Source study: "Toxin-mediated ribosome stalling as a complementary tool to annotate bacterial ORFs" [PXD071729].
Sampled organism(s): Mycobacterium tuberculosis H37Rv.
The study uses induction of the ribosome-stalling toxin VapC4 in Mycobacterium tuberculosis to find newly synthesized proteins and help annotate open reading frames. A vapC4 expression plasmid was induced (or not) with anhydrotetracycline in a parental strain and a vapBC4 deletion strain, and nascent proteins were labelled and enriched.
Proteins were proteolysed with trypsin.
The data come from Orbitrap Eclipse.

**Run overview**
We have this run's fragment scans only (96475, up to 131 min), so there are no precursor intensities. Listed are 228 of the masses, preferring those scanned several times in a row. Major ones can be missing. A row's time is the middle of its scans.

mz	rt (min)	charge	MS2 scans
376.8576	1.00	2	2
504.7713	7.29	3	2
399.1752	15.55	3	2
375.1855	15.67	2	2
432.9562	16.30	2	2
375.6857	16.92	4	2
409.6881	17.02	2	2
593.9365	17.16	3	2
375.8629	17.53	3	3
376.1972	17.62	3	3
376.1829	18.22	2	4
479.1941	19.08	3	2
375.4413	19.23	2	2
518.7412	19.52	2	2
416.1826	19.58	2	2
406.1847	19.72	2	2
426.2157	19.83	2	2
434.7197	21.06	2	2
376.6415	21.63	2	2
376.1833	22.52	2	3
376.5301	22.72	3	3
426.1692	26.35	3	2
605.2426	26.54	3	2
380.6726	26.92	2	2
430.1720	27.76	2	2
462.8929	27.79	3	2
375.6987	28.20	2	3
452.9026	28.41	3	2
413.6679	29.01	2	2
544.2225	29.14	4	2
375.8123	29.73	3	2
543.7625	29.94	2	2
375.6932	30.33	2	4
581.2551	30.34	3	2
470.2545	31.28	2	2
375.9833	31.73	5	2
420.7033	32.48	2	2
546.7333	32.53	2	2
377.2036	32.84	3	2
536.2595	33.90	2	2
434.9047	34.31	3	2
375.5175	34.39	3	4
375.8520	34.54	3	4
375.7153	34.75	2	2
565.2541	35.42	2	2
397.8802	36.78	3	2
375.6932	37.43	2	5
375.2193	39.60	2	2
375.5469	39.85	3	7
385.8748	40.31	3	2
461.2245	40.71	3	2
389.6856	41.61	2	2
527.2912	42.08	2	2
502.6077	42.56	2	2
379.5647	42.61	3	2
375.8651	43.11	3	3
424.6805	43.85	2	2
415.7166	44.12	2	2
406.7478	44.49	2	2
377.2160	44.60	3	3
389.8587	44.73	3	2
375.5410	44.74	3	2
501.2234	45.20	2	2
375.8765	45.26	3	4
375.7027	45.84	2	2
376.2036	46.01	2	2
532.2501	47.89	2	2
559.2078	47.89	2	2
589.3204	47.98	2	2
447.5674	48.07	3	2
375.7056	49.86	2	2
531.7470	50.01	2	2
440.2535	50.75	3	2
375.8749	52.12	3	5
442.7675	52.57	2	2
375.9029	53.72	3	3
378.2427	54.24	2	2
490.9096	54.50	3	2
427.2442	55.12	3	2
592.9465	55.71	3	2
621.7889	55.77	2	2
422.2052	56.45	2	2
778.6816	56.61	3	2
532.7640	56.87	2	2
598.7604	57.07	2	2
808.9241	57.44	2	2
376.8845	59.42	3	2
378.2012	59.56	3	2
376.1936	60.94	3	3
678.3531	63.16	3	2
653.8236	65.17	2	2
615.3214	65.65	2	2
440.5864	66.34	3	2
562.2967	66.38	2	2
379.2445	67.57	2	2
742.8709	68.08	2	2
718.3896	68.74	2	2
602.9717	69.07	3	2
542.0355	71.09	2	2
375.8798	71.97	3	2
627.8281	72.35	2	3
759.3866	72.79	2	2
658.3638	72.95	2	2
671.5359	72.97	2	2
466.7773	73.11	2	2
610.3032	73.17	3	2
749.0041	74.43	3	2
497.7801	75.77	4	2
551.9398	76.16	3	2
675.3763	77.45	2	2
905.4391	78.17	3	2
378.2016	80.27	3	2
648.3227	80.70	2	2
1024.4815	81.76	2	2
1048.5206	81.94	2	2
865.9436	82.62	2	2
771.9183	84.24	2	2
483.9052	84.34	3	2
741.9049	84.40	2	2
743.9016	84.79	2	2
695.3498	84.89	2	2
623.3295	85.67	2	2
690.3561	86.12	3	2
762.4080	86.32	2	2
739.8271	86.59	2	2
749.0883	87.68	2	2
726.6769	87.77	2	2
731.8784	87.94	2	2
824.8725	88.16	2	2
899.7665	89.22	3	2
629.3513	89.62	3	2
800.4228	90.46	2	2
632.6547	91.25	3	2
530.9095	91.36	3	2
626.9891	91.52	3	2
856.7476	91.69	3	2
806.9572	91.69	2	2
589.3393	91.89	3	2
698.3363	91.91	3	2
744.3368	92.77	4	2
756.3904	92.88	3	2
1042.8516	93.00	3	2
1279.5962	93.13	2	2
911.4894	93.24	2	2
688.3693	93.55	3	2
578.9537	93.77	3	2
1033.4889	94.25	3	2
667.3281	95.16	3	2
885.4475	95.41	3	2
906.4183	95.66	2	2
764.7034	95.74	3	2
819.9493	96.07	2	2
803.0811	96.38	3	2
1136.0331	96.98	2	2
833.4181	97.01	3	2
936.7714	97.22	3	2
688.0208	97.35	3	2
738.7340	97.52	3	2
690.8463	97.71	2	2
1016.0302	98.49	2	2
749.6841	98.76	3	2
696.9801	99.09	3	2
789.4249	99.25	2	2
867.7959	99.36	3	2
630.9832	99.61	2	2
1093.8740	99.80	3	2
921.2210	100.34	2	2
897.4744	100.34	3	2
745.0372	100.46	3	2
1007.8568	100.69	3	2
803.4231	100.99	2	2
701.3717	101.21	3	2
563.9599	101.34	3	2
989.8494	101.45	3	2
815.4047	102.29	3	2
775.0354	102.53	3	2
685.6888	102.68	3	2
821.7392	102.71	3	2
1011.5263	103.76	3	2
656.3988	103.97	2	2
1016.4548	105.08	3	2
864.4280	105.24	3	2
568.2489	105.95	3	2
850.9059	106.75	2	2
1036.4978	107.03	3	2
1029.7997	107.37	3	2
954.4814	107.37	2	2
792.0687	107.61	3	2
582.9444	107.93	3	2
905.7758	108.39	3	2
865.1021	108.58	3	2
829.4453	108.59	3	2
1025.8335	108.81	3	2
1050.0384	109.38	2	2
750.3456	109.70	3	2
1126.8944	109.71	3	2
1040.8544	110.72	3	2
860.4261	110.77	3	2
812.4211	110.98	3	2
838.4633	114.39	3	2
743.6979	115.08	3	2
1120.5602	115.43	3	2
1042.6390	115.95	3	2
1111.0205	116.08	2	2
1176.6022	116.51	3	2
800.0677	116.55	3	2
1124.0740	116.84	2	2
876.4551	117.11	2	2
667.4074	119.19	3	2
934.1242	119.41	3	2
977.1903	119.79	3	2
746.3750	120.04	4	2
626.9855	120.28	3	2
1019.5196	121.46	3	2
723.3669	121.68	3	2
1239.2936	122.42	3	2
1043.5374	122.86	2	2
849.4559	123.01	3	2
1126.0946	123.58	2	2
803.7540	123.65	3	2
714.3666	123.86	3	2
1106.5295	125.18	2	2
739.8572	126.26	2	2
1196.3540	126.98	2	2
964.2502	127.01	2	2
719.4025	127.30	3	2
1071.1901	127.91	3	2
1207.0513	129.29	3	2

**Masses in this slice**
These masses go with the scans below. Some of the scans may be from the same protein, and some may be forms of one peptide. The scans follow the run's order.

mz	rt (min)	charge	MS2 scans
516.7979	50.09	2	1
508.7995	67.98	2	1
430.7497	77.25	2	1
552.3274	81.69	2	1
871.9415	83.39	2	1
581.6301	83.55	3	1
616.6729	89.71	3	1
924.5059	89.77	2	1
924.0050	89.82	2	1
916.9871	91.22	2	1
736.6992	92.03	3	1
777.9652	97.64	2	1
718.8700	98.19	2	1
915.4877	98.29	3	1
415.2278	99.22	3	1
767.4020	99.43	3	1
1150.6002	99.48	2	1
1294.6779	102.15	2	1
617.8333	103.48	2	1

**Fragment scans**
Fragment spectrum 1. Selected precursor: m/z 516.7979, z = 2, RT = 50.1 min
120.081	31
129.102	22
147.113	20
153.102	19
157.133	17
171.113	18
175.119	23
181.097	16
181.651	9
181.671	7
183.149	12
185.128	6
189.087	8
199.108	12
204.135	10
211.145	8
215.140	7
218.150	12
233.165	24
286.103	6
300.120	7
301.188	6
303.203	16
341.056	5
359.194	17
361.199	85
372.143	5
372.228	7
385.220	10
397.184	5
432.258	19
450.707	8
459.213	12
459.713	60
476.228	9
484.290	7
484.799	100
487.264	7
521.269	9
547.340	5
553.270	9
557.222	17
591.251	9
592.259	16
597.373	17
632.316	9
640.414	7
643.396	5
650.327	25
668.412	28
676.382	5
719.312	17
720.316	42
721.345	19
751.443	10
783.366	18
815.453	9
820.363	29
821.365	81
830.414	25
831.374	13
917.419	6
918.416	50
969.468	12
Fragment assignments: 147.113 (y1 +K); 218.150 (y2 +A); 385.220 (b3 +RLD); 484.290 (b4 +V); 597.373 (b5 +L); 668.412 (b6 +A); 815.453 (b7 +M(+15.99)); 129.102 (y1-H2O); 301.188 (y3-CH4SO); 372.228 (y4-CH4SO); 751.443 (b7-CH4SO); 640.414 (a6); 484.799 (p-CH4SO(2+))
Top candidate: RLDVLAM(+15.99)AK, 0.90
From: Fumarate hydratase class II (fumC, P9WN93)
Probable co-eluting peptide: IPTQDDWR [z=2] - 175.119 (y1); 211.145 (b2); 361.199 (y2); 476.228 (y3); 591.251 (y4); 719.312 (y5); 820.363 (y6); 917.419 (y7)

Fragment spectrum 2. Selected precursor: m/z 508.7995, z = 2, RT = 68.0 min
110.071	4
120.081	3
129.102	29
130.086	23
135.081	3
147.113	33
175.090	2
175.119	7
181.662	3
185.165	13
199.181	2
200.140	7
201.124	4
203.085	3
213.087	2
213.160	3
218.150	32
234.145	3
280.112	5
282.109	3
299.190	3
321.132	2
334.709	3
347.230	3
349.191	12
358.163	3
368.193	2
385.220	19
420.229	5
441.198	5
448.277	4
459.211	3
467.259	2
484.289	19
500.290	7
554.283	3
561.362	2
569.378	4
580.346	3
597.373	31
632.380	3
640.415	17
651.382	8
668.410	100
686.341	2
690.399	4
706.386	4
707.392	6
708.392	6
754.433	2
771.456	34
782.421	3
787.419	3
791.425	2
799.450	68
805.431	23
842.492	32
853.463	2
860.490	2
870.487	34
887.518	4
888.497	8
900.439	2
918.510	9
Compared with scan 1, the neutral mass is about 16.00 Da lighter. Shared peaks include that scan's b3, b4, b5, b6, y1 and y2. Shifted by that mass: that scan's b7 to 799.450.
Fragment assignments: 147.113 (y1 +K); 218.150 (y2 +A); 349.191 (y3 +M); 420.229 (y4 +A); 632.380 (y6 +VL); 860.490 (y8 +LD); 385.220 (b3 +RLD); 484.289 (b4 +V); 597.373 (b5 +L); 299.190 (b5(2+)); 668.410 (b6 +A); 334.709 (b6(2+)); 799.450 (b7 +M); 870.487 (b8 +A); 129.102 (y1-H2O); 130.086 (y1-NH3); 200.140 (y2-H2O); 201.124 (y2-NH3); 368.193 (b3-NH3); 467.259 (b4-NH3); 580.346 (b5-NH3); 651.382 (b6-NH3); 782.421 (b7-NH3); 853.463 (b8-NH3); 569.378 (a5); 640.415 (a6); 771.456 (a7); 842.492 (a8); 500.290 (p-NH3(2+)); 175.090 (internal-AM-CO); 203.085 (internal-AM)
Top candidate: RLDVLAMAK, 0.99
From: Fumarate hydratase class II (fumC, P9WN93)
Probable co-eluting peptide: VLDELTLSK [z=2] - 213.160 (b2); 234.145 (y2); 347.230 (y3); 448.277 (y4); 561.362 (y5); 690.399 (y6); 805.431 (y7); 918.510 (y8)

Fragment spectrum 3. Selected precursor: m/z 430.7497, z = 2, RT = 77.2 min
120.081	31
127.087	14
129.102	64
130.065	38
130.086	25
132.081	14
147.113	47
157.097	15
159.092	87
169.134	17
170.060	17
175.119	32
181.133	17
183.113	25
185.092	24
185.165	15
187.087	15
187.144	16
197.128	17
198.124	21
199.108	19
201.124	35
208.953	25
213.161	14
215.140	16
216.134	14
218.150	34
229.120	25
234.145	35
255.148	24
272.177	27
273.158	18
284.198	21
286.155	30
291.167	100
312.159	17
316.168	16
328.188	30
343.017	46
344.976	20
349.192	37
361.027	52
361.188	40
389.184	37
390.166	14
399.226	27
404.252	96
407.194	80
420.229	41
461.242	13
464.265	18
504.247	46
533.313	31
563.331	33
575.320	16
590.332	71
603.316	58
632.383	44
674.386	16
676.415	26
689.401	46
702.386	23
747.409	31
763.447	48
Against scan 2, the neutral mass is about 156.10 Da lighter. Recurring here: that scan's y1, y2, y3, y4 and y6. Shifted by that mass: scan 2's b3 to 229.120 (b2 here), b4 to 328.188 (b3 here).
Fragment assignments: 147.113 (y1 +K); 218.150 (y2 +A); 349.192 (y3 +M); 420.229 (y4 +A); 533.313 (y5 +L); 632.383 (y6 +V); 747.409 (y7 +D); 229.120 (b2 +LD); 328.188 (b3 +V); 129.102 (y1-H2O); 130.086 (y1-NH3); 201.124 (a2)
Top candidate: LDVLAMAK, 0.99
From: Fumarate hydratase class II (fumC, P9WN93)
Probable co-eluting peptide: KYDPVVWLGSK [z=3] - 234.145 (y2); 291.167 (y3); 404.252 (y4); 407.194 (b3); 504.247 (b4); 590.332 (y5); 603.316 (b5); 689.401 (y6); 702.386 (b6)

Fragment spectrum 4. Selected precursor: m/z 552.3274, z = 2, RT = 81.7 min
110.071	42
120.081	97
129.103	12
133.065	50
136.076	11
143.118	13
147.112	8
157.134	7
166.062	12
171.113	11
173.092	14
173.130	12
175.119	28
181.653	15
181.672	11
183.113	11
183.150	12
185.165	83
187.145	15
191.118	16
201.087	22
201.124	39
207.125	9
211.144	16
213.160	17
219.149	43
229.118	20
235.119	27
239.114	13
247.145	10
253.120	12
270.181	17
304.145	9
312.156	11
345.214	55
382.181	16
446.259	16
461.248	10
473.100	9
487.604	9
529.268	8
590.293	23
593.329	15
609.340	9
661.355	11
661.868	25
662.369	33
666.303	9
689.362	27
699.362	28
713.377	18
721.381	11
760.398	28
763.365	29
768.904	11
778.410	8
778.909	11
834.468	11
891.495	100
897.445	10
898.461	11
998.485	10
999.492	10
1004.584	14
Fragment assignments: 147.112 (y1 +K); 345.214 (y3 +PT); 446.259 (y4 +T); 593.329 (y5 +F); 834.468 (y8 +AGI); 891.495 (y9 +G); 1004.584 (y10 +L); 213.160 (b2 +VL); 270.181 (b3 +G); 129.103 (y1-H2O); 185.165 (a2); 120.081 (immonium F)
Top candidate: VLGAGIFTPTK, 0.99
From: L-lysine N6-monooxygenase MbtG (mbtG, P9WKF7)

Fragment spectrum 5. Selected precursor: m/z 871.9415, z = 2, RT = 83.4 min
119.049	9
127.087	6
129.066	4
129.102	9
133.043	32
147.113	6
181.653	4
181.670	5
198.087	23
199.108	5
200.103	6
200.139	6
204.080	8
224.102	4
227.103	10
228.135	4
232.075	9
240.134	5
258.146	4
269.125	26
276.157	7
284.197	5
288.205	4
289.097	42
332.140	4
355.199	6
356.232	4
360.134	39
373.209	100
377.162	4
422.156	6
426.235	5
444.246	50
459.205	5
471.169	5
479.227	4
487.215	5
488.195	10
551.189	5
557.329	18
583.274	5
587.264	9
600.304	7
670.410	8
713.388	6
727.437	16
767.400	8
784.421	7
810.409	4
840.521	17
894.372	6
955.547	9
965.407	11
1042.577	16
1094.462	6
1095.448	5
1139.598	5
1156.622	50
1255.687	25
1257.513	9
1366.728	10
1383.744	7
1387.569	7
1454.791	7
Fragment assignments: 147.113 (y1 +K); 276.157 (y2 +E); 373.209 (y3 +P); 444.246 (y4 +A); 557.329 (y5 +L); 670.410 (y6 +L); 727.437 (y7 +G); 840.521 (y8 +L); 955.547 (y9 +D); 1042.577 (y10 +S); 1156.622 (y11 +N); 1255.687 (y12 +V); 1383.744 (y13 +Q); 1454.791 (y14 +A); 129.066 (b2 +GA); 289.097 (b3 +C(+57.02)); 360.134 (b4 +A); 488.195 (b5 +Q); 587.264 (b6 +V); 129.102 (y1-H2O); 258.146 (y2-H2O); 355.199 (y3-H2O); 426.235 (y4-H2O); 1139.598 (y11-NH3); 1366.728 (y13-NH3); 471.169 (b5-NH3); 332.140 (a4); 199.108 (internal-PE-CO); 200.103 (internal-AQ); 200.139 (internal-QV-CO); 204.080 (internal-AC(+57.02)-CO); 227.103 (internal-PE); 228.135 (internal-QV); 232.075 (internal-AC(+57.02)); 284.197 (internal-LGL); 459.205 (internal-C(+57.02)AQV); 133.043 (immonium C(cam))
Top candidate: GAC(+57.02)AQVNSDLGLLAPEK, 0.99
From: Fumarate hydratase class II (fumC, P9WN93)

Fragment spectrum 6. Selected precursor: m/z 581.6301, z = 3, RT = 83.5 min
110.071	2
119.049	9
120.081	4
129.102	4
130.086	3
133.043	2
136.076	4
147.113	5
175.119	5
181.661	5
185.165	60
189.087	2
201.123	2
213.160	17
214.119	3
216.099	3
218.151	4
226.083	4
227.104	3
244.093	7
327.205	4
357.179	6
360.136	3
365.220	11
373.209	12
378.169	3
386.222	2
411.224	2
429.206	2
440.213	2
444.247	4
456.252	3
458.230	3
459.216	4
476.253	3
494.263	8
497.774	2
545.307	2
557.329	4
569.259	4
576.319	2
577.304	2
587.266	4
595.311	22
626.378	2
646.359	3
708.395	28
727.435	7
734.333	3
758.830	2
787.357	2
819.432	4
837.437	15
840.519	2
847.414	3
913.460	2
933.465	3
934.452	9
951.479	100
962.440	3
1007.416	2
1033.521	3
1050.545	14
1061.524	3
The same neutral mass as scan 5, in a different charge state and at about the same time. The peaks in common include that scan's b4, b6, y1, y3, y4, y5, y7 and y8.
Fragment assignments: 147.113 (y1 +K); 373.209 (y3 +PE); 444.247 (y4 +A); 557.329 (y5 +L); 727.435 (y7 +GL); 840.519 (y8 +L); 360.136 (b4); 587.266 (b6 +QV); 129.102 (y1-H2O); 130.086 (y1-NH3); 569.259 (b6-H2O); 133.043 (immonium C(cam))
Top candidate: GAC(+57.02)AQVNSDLGLLAPEK, 0.90
From: Fumarate hydratase class II (fumC, P9WN93)

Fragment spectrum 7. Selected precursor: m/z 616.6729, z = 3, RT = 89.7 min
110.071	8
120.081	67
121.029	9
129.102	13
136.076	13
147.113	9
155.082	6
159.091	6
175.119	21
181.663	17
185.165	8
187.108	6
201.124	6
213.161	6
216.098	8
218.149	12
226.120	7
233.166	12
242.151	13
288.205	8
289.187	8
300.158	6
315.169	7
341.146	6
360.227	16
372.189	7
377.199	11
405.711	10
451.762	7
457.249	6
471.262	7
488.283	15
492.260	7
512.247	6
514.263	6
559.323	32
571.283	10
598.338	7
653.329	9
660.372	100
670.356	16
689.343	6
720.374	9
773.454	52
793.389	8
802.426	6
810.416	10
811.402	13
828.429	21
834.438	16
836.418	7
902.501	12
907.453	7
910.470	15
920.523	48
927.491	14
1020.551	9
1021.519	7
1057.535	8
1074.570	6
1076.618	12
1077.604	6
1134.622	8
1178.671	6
Fragment assignments: 147.113 (y1 +K); 218.149 (y2 +A); 289.187 (y3 +A); 360.227 (y4 +A); 488.283 (y5 +Q); 559.323 (y6 +A); 660.372 (y7 +T); 773.454 (y8 +L); 920.523 (y9 +F); 1076.618 (y11 +GV); 242.151 (b2 +LQ); 457.249 (b4 +NT); 571.283 (b5 +N); 670.356 (b6 +V); 828.429 (b8 +TG); 927.491 (b9 +V); 1074.570 (b10 +F); 129.102 (y1-H2O); 201.124 (y2-NH3); 471.262 (y5-NH3); 902.501 (y9-H2O); 451.762 (y9-H2O(2+)); 653.329 (b6-NH3); 810.416 (b8-H2O); 811.402 (b8-NH3); 910.470 (b9-NH3); 1057.535 (b10-NH3); 216.098 (internal-NT); 315.169 (internal-TNV); 372.189 (internal-NVTG); 120.081 (immonium F)
Top candidate: LQNTNVTGVFLTAQAAAK via the M+1 peak, 0.99
From: Probable short-chain type dehydrogenase/reductase (Rv1928c, P95286)

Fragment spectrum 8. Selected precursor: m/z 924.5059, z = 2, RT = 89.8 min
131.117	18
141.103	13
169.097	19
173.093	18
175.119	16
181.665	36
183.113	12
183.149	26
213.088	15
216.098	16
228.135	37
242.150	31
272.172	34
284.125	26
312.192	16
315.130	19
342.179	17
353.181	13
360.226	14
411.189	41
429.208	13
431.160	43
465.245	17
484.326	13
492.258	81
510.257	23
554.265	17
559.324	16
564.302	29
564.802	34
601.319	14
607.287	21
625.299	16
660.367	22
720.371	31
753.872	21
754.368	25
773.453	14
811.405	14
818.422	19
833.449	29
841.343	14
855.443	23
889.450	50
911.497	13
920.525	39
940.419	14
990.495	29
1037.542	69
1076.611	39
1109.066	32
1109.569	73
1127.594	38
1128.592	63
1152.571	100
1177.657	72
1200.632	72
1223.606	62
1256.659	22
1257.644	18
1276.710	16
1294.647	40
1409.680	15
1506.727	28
Fragment assignments: 360.226 (y4); 559.324 (y6 +AQ); 660.367 (y7 +T); 773.453 (y8 +L); 920.525 (y9 +F); 1076.611 (y11 +GV); 1177.657 (y12 +T); 1276.710 (y13 +V); 242.150 (b2 +LQ); 554.265 (b5-NH3); 754.368 (b7-NH3); 811.405 (b8-NH3)
Top candidate: LQNTNVTGVFLTAQAAAK via the M+1 peak, 0.95
From: Probable short-chain type dehydrogenase/reductase (Rv1928c, P95286)

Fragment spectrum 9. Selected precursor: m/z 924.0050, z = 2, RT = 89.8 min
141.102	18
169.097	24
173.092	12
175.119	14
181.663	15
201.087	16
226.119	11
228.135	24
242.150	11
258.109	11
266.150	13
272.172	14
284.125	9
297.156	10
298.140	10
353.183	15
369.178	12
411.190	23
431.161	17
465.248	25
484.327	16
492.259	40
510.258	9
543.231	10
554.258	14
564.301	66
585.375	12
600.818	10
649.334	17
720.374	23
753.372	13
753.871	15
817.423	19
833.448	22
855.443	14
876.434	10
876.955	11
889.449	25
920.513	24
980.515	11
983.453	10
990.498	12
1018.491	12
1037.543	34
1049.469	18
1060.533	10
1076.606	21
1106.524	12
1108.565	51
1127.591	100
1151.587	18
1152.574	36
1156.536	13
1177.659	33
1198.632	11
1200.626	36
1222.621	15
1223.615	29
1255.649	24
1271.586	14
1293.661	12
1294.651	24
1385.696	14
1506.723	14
Fragment assignments: 920.513 (y9); 1076.606 (y11 +GV); 1177.659 (y12 +T); 242.150 (b2 +LQ); 554.258 (b5-NH3)
Top candidate: LQNTNVTGVFLTAQAAAK, 0.60; DKIDRPFGVTSLETIR, 0.10; none of these, 0.30
Different peptides fit this precursor.
From: Probable short-chain type dehydrogenase/reductase (Rv1928c, P95286), if the peptide is right
Probable co-eluting peptide: LNNPDAANGFILDGYPR [z=2] - 175.119 (y1); 228.135 (b2); 272.172 (y2); 492.259 (y4); 833.448 (y7); 980.515 (y8); 1037.543 (y9); 1151.587 (y10); 1222.621 (y11); 1293.661 (y12)

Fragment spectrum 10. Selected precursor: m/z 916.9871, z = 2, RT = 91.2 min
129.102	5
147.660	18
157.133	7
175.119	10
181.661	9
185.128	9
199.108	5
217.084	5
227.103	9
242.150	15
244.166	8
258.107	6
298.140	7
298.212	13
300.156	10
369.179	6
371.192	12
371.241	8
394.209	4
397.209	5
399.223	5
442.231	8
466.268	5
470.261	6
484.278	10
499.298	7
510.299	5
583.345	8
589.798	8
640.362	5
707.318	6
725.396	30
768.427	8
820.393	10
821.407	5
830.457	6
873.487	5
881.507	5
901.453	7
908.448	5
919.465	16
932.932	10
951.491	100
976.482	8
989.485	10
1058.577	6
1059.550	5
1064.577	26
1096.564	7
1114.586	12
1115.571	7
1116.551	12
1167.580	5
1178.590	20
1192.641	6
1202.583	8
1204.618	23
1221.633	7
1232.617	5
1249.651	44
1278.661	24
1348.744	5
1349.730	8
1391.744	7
Fragment assignments: 244.166 (y2 +PK); 830.457 (y8); 1058.577 (y10 +DL); 1221.633 (y11 +Y); 1278.661 (y12 +G); 1391.744 (y13 +I); 242.150 (b2 +LQ); 371.192 (b3 +E); 442.231 (b4 +A); 129.102 (y1-H2O); 1204.618 (y11-NH3)
Top candidate: LQEAIGYDLAVTDVTPK, 0.99
From: L-lysine N6-monooxygenase MbtG (mbtG, P9WKF7)
Probable co-eluting peptide: ALLADVGQLPEPEQPVR [z=2] - 175.119 (y1); 185.128 (b2); 298.212 (b3); 371.241 (y3); 484.278 (b5); 499.298 (y4); 583.345 (b6); 725.396 (y6); 768.427 (b8); 881.507 (b9); 951.491 (y8); 1064.577 (y9); 1192.641 (y10); 1249.651 (y11)

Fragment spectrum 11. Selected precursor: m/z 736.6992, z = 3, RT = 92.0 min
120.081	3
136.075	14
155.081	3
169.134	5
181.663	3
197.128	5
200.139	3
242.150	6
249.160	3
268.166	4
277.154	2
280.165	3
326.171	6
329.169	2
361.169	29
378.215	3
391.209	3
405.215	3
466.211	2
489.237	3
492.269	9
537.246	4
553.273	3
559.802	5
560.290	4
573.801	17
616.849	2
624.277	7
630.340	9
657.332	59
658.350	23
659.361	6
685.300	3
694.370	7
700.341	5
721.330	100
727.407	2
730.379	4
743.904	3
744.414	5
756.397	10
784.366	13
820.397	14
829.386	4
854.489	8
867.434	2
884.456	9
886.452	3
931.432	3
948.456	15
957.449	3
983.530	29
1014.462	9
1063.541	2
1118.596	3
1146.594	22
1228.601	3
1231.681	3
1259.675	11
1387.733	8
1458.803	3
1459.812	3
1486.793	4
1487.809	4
Fragment assignments: 553.273 (y5); 700.341 (y6 +F); 829.386 (y7 +E); 957.449 (y8 +Q); 1014.462 (y9 +G); 1228.601 (y11 +TL); 657.332 (y18(3+)); 685.300 (b6); 784.366 (b7 +V); 1063.541 (b10-H2O); 120.081 (immonium F); 136.075 (immonium Y)
Top candidate: THLM(+15.99)DAVPVTLGQEFSGYAR, 0.90
From: Fumarate hydratase class II (fumC, P9WN93)
Probable co-eluting peptide: FSRPGLPVEYLQVPSASM(+15.99)GR [z=3] - 391.209 (b3); 466.211 (y4); 537.246 (y5); 624.277 (y6); 721.330 (y7); 820.397 (y8); 854.489 (b8); 948.456 (y9); 983.530 (b9); 1146.594 (b10); 1259.675 (b11); 1387.733 (b12)

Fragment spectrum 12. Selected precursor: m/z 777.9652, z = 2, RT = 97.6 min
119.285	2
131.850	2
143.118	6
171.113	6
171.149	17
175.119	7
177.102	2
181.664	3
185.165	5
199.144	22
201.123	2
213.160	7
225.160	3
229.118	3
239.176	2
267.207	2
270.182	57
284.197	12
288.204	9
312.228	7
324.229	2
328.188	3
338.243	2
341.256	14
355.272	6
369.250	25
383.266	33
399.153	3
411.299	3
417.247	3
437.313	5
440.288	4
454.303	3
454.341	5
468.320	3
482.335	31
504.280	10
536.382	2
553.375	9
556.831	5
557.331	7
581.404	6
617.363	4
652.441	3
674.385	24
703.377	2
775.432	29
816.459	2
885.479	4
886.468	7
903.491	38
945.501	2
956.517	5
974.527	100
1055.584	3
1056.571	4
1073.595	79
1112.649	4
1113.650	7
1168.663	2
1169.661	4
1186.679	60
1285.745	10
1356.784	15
Fragment assignments: 175.119 (y1 +R); 288.204 (y2 +L); 417.247 (y3 +E); 504.280 (y4 +S); 617.363 (y5 +L); 674.385 (y6 +G); 775.432 (y7 +T); 903.491 (y8 +Q); 974.527 (y9 +A); 1073.595 (y10 +V); 1186.679 (y11 +L); 1285.745 (y12 +V); 1356.784 (y13 +A); 199.144 (b2 +VV); 270.182 (b3 +A); 369.250 (b4 +V); 482.335 (b5 +L); 581.404 (b6 +V); 652.441 (b7 +A); 885.479 (y8-H2O); 886.468 (y8-NH3); 956.517 (y9-H2O); 1055.584 (y10-H2O); 1056.571 (y10-NH3); 1168.663 (y11-H2O); 1169.661 (y11-NH3); 171.149 (a2); 341.256 (a4); 454.341 (a5); 143.118 (internal-VA-CO); 171.113 (internal-VA); 185.165 (internal-VL-CO); 201.123 (internal-LS); 213.160 (internal-VL); 284.197 (internal-AVL); 312.228 (internal-VLV); 383.266 (internal-VAVL)
Top candidate: VVAVLVAQTGLSELR, 0.99
From: Fumarate hydratase class II (fumC, P9WN93)

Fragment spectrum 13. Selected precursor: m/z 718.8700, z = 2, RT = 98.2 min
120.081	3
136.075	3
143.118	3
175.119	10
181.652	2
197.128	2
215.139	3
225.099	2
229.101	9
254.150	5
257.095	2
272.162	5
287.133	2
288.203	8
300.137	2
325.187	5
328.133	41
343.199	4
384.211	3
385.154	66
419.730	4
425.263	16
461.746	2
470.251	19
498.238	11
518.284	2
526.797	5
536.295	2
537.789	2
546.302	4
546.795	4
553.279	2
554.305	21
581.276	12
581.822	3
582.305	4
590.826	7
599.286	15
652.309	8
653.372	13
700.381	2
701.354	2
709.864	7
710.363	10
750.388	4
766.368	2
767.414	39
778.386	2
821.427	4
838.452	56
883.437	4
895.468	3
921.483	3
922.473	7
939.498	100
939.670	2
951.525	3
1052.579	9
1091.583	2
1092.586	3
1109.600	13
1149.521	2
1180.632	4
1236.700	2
Fragment assignments: 175.119 (y1 +R); 288.203 (y2 +L); 425.263 (y3 +H); 554.305 (y4 +E); 653.372 (y5 +V); 767.414 (y6 +N); 384.211 (y6(2+)); 838.452 (y7 +A); 419.730 (y7(2+)); 939.498 (y8 +T); 470.251 (y8(2+)); 1052.579 (y9 +L); 526.797 (y9(2+)); 1109.600 (y10 +G); 1180.632 (y11 +A); 590.826 (y11(2+)); 257.095 (b2 +C(+39.99)I); 328.133 (b3 +A); 385.154 (b4 +G); 498.238 (b5 +L); 599.286 (b6 +T); 883.437 (b9 +ANV); 1149.521 (b11 +EH); 536.295 (y4-H2O); 750.388 (y6-NH3); 821.427 (y7-NH3); 921.483 (y8-H2O); 922.473 (y8-NH3); 461.746 (y8-NH3(2+)); 518.284 (y9-NH3(2+)); 1091.583 (y10-H2O); 1092.586 (y10-NH3); 546.302 (y10-H2O(2+)); 546.795 (y10-NH3(2+)); 581.822 (y11-H2O(2+)); 582.305 (y11-NH3(2+)); 581.276 (b6-H2O); 652.309 (b7-H2O); 229.101 (a2); 300.137 (a3); 709.864 (p-H2O(2+)); 710.363 (p-NH3(2+)); 197.128 (internal-LT-H2O); 215.139 (internal-LT); 254.150 (internal-GLT-H2O); 272.162 (internal-GLT); 287.133 (internal-TAN); 343.199 (internal-AGLT)
Top candidate: C(+39.99)IAGLTANVEHLR, 0.75; none of these, 0.25
From: Fumarate hydratase class II (fumC, P9WN93), if the peptide is right

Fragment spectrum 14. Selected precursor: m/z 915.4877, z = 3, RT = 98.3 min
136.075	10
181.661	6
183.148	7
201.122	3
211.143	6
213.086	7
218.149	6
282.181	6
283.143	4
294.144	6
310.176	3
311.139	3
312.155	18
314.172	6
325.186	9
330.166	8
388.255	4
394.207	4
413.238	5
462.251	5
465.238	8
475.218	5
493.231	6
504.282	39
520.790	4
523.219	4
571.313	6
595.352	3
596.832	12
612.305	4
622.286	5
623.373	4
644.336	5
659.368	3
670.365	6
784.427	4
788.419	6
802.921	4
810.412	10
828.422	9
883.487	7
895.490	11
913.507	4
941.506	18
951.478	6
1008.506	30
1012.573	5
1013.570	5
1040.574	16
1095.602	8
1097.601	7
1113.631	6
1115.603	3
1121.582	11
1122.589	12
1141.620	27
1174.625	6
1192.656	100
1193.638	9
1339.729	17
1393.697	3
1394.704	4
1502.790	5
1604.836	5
Fragment assignments: 218.149 (y2 +AK); 388.255 (y4 +AV); 659.368 (y7 +EAA); 788.419 (y8 +E); 951.478 (y9 +Y); 1008.506 (y10 +G); 1121.582 (y11 +I); 1393.697 (y14 +NSA); 644.336 (b6); 828.422 (b8 +PS); 941.506 (b9 +I); 1040.574 (b10 +V); 520.790 (b10(2+)); 1141.620 (b11 +T); 571.313 (b11(2+)); 201.122 (y2-NH3); 810.412 (b8-H2O); 462.251 (b9-H2O(2+)); 913.507 (a9); 1012.573 (a10); 1113.631 (a11); 314.172 (internal-LAE); 325.186 (internal-PLN); 136.075 (immonium Y); 1013.570 (a10 M+1); 1122.589 (y11 M+1); 1394.704 (y14 M+1)
Top candidate: RLAESSPSIVTPLNSAIGYEEAAAVAK, 0.99
From: Fumarate hydratase class II (fumC, P9WN93)
Probable co-eluting peptide: ETVYFPSLSGQTLVYK [z=2] - 310.176 (y2); 330.166 (b3); 493.231 (b4); 623.373 (y5); 895.490 (y8); 1095.602 (y10); 1192.656 (y11); 1339.729 (y12); 1502.790 (y13)

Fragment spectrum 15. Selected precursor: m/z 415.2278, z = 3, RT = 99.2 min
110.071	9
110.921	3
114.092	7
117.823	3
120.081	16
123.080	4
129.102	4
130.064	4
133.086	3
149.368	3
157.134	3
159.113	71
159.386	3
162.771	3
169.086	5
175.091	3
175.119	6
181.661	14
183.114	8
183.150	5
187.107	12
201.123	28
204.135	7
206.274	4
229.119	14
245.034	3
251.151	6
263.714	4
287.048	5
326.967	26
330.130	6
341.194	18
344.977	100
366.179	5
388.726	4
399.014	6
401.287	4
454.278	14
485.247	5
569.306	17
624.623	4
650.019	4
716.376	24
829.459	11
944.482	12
Fragment assignments: 204.135 (y2 +GK); 341.194 (y3 +H); 454.278 (y4 +L); 569.306 (y5 +D); 716.376 (y6 +F); 829.459 (y7 +L); 944.482 (y8 +D); 187.107 (b2 +SV); 129.102 (y1-H2O); 159.113 (a2); 201.123 (internal-LD-CO); 229.119 (internal-LD); 251.151 (internal-LH); 366.179 (internal-DLH); 110.071 (immonium H); 120.081 (immonium F)
Top candidate: SVLDLFDLHGK, 0.99
From: Probable short-chain type dehydrogenase/reductase (Rv1928c, P95286)

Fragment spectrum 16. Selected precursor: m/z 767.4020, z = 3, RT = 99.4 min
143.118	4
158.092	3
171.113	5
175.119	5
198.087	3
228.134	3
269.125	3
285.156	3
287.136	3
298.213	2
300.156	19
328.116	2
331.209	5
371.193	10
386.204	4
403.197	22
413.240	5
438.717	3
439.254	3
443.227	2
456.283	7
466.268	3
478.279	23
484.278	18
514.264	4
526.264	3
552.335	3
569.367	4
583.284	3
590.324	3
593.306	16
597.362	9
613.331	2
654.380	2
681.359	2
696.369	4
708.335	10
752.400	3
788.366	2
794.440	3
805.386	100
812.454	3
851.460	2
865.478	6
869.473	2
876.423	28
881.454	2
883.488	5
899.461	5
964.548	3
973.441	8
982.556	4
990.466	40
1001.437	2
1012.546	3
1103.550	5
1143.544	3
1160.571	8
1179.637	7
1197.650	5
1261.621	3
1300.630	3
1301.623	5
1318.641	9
Fragment assignments: 175.119 (y1 +R); 331.209 (y3 +GV); 478.279 (y4 +F); 593.306 (y5 +D); 708.335 (y6 +D); 805.386 (y7 +P); 403.197 (y7(2+)); 876.423 (y8 +A); 438.717 (y8(2+)); 990.466 (y9 +N); 1103.550 (y10 +L); 1160.571 (y11 +G); 1261.621 (y12 +T); 1318.641 (y13 +G); 171.113 (b2 +LG); 300.156 (b3 +E); 413.240 (b4 +L); 484.278 (b5 +A); 597.362 (b6 +I); 654.380 (b7 +G); 812.454 (b9 +GT); 883.488 (b10 +A); 982.556 (b11 +V); 1197.650 (b14 +GTG); 158.092 (y1-NH3); 788.366 (y7-NH3); 973.441 (y9-NH3); 1143.544 (y11-NH3); 1300.630 (y13-H2O); 1301.623 (y13-NH3); 466.268 (b5-H2O); 794.440 (b9-H2O); 865.478 (b10-H2O); 964.548 (b11-H2O); 1179.637 (b14-H2O); 143.118 (a2); 456.283 (a5); 569.367 (a6); 228.134 (internal-LN); 285.156 (internal-GLN); 287.136 (internal-GGTA); 298.213 (internal-LAI); 328.116 (internal-PDD); 371.193 (internal-GELA); 386.204 (internal-TGLN)
Top candidate: LGELAIGGTAVGTGLNAPDDFGVR, 0.99
From: Fumarate hydratase class II (fumC, P9WN93)

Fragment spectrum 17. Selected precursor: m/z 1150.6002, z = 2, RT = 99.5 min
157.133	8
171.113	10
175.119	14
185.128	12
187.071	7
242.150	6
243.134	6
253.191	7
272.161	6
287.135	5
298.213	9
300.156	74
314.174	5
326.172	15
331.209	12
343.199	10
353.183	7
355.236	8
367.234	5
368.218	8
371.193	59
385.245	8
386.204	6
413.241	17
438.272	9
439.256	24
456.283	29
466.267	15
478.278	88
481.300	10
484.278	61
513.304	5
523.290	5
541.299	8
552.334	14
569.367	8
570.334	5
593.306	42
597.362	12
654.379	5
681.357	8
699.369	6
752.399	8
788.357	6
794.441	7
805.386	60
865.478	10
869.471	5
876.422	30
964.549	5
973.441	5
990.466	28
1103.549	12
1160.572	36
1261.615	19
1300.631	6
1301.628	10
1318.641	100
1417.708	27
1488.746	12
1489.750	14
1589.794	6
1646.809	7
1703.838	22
The same neutral mass as scan 16, in a different charge state and at about the same time. Recurring here: scan 16's y5, y7, y8, y9, y10, y11, y12 and y13.
Fragment assignments: 175.119 (y1 +R); 331.209 (y3 +GV); 478.278 (y4 +F); 593.306 (y5 +D); 805.386 (y7 +PD); 876.422 (y8 +A); 990.466 (y9 +N); 1103.549 (y10 +L); 1160.572 (y11 +G); 1261.615 (y12 +T); 1318.641 (y13 +G); 1417.708 (y14 +V); 1488.746 (y15 +A); 1589.794 (y16 +T); 1646.809 (y17 +G); 1703.838 (y18 +G); 171.113 (b2 +LG); 300.156 (b3 +E); 413.241 (b4 +L); 484.278 (b5 +A); 597.362 (b6 +I); 654.379 (b7 +G); 788.357 (y7-NH3); 973.441 (y9-NH3); 1300.631 (y13-H2O); 466.267 (b5-H2O); 794.441 (b9-H2O); 865.478 (b10-H2O); 964.549 (b11-H2O); 272.161 (a3); 385.245 (a4); 456.283 (a5); 569.367 (a6); 157.133 (internal-LA-CO); 185.128 (internal-LA); 187.071 (internal-GE); 242.150 (internal-AIG); 243.134 (internal-EL); 287.135 (internal-GGTA); 298.213 (internal-LAI); 314.174 (internal-ELA); 355.236 (internal-LAIG); 371.193 (internal-GELA); 386.204 (internal-TGLN); 1301.628 (y13-H2O M+1); 1489.750 (y15 M+1)
Top candidate: LGELAIGGTAVGTGLNAPDDFGVR, 0.99
From: Fumarate hydratase class II (fumC, P9WN93)

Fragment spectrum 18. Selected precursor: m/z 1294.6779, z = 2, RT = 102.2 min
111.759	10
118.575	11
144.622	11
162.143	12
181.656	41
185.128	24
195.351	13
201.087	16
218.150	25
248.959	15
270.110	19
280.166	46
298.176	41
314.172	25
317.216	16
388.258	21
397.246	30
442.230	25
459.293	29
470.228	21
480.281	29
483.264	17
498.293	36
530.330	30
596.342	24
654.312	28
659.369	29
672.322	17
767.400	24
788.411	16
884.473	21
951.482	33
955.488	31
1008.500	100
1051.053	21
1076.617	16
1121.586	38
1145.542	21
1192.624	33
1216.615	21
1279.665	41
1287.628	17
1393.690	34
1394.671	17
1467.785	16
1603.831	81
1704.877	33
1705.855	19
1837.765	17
Compared with scan 14, this peptide measures about 156.10 Da lighter. Recurring here: that scan's y2, y4, y7, y8, y9, y10, y11 and y14. Moved by the same mass: that scan's b8 to 672.322 (b7 here), b10 to 884.473 (b9 here).
Fragment assignments: 218.150 (y2 +AK); 317.216 (y3 +V); 388.258 (y4 +A); 459.293 (y5 +A); 530.330 (y6 +A); 659.369 (y7 +E); 788.411 (y8 +E); 951.482 (y9 +Y); 1008.500 (y10 +G); 1121.586 (y11 +I); 1192.624 (y12 +A); 1279.665 (y13 +S); 1393.690 (y14 +N); 1603.831 (y16 +PL); 1704.877 (y17 +T); 1051.053 (y21(2+)); 185.128 (b2 +LA); 314.172 (b3 +E); 672.322 (b7); 884.473 (b9 +IV); 1467.785 (b15); 470.228 (b5-H2O); 654.312 (b7-H2O); 767.400 (b8-H2O); 201.087 (internal-AE); 280.166 (internal-PSI-H2O); 298.176 (internal-PSI); 397.246 (internal-PSIV); 498.293 (internal-PSIVT); 596.342 (internal-PLNSAI)
Top candidate: LAESSPSIVTPLNSAIGYEEAAAVAK, 0.99
From: Fumarate hydratase class II (fumC, P9WN93)

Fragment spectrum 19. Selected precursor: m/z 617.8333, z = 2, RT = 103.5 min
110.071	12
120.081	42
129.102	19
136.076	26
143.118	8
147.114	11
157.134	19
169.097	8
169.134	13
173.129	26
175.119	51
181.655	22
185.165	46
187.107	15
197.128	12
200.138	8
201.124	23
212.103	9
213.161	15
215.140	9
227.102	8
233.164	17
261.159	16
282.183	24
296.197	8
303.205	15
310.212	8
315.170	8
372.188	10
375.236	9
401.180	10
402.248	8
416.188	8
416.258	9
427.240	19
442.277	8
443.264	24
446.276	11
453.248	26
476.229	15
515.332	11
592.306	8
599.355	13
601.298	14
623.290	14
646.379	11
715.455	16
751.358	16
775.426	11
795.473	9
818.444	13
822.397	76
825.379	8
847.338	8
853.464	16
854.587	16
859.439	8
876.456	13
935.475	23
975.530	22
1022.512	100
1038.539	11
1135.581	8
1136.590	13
Fragment assignments: 175.119 (y1 +R); 476.229 (y3 +WD); 623.290 (y4 +F); 751.358 (y5 +Q); 822.397 (y6 +A); 935.475 (y7 +I); 1022.512 (y8 +S); 1135.581 (y9 +L); 213.161 (b2 +VL); 282.183 (b3-H2O); 185.165 (a2); 120.081 (immonium F)
Top candidate: VLSIAQFWDR, 0.99
From: L-lysine N6-monooxygenase MbtG (mbtG, P9WKF7)

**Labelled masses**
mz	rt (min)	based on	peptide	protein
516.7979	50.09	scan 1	RLDVLAM(+15.99)AK	fumC
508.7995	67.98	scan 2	RLDVLAMAK	fumC
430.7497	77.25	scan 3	LDVLAMAK	fumC
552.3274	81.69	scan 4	VLGAGIFTPTK	mbtG
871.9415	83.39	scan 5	GAC(+57.02)AQVNSDLGLLAPEK	fumC
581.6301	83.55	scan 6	GAC(+57.02)AQVNSDLGLLAPEK	fumC
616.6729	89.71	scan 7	LQNTNVTGVFLTAQAAAK via the M+1 peak	Probable short-chain type dehydrogenase/reductase (P95286)
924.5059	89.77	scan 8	LQNTNVTGVFLTAQAAAK via the M+1 peak	Probable short-chain type dehydrogenase/reductase (P95286)
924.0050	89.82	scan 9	LQNTNVTGVFLTAQAAAK (uncertain)	Probable short-chain type dehydrogenase/reductase (P95286), if the peptide is right
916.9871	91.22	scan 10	LQEAIGYDLAVTDVTPK	mbtG
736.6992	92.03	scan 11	THLM(+15.99)DAVPVTLGQEFSGYAR	fumC
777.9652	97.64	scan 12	VVAVLVAQTGLSELR	fumC
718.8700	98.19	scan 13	C(+39.99)IAGLTANVEHLR (uncertain)	fumC, if the peptide is right
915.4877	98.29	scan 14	RLAESSPSIVTPLNSAIGYEEAAAVAK	fumC
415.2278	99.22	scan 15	SVLDLFDLHGK	Probable short-chain type dehydrogenase/reductase (P95286)
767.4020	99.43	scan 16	LGELAIGGTAVGTGLNAPDDFGVR	fumC
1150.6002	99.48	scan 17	LGELAIGGTAVGTGLNAPDDFGVR	fumC
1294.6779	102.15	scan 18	LAESSPSIVTPLNSAIGYEEAAAVAK	fumC
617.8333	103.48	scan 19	VLSIAQFWDR	mbtG

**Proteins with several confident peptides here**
- Scans 1, 2, 3, 5, 6, 11, 12, 14, 16, 17 and 18: 8 peptides of Fumarate hydratase class II (fumC, P9WN93). These scans cover residues 59-75, 186-205, 221-259, 400-426 and 457-465 of its 474 residues. Scan 13 may belong here too.
- Scans 4, 10 and 19: 3 peptides of L-lysine N6-monooxygenase MbtG (mbtG, P9WKF7). These scans cover residues 181-190, 363-379 and 407-417 of its 431 residues.
- Scans 7, 8 and 15: 2 peptides of Probable short-chain type dehydrogenase/reductase (Rv1928c, P95286). These scans cover residues 2-12 and 115-132 of its 255 residues. Scan 9 may belong here too.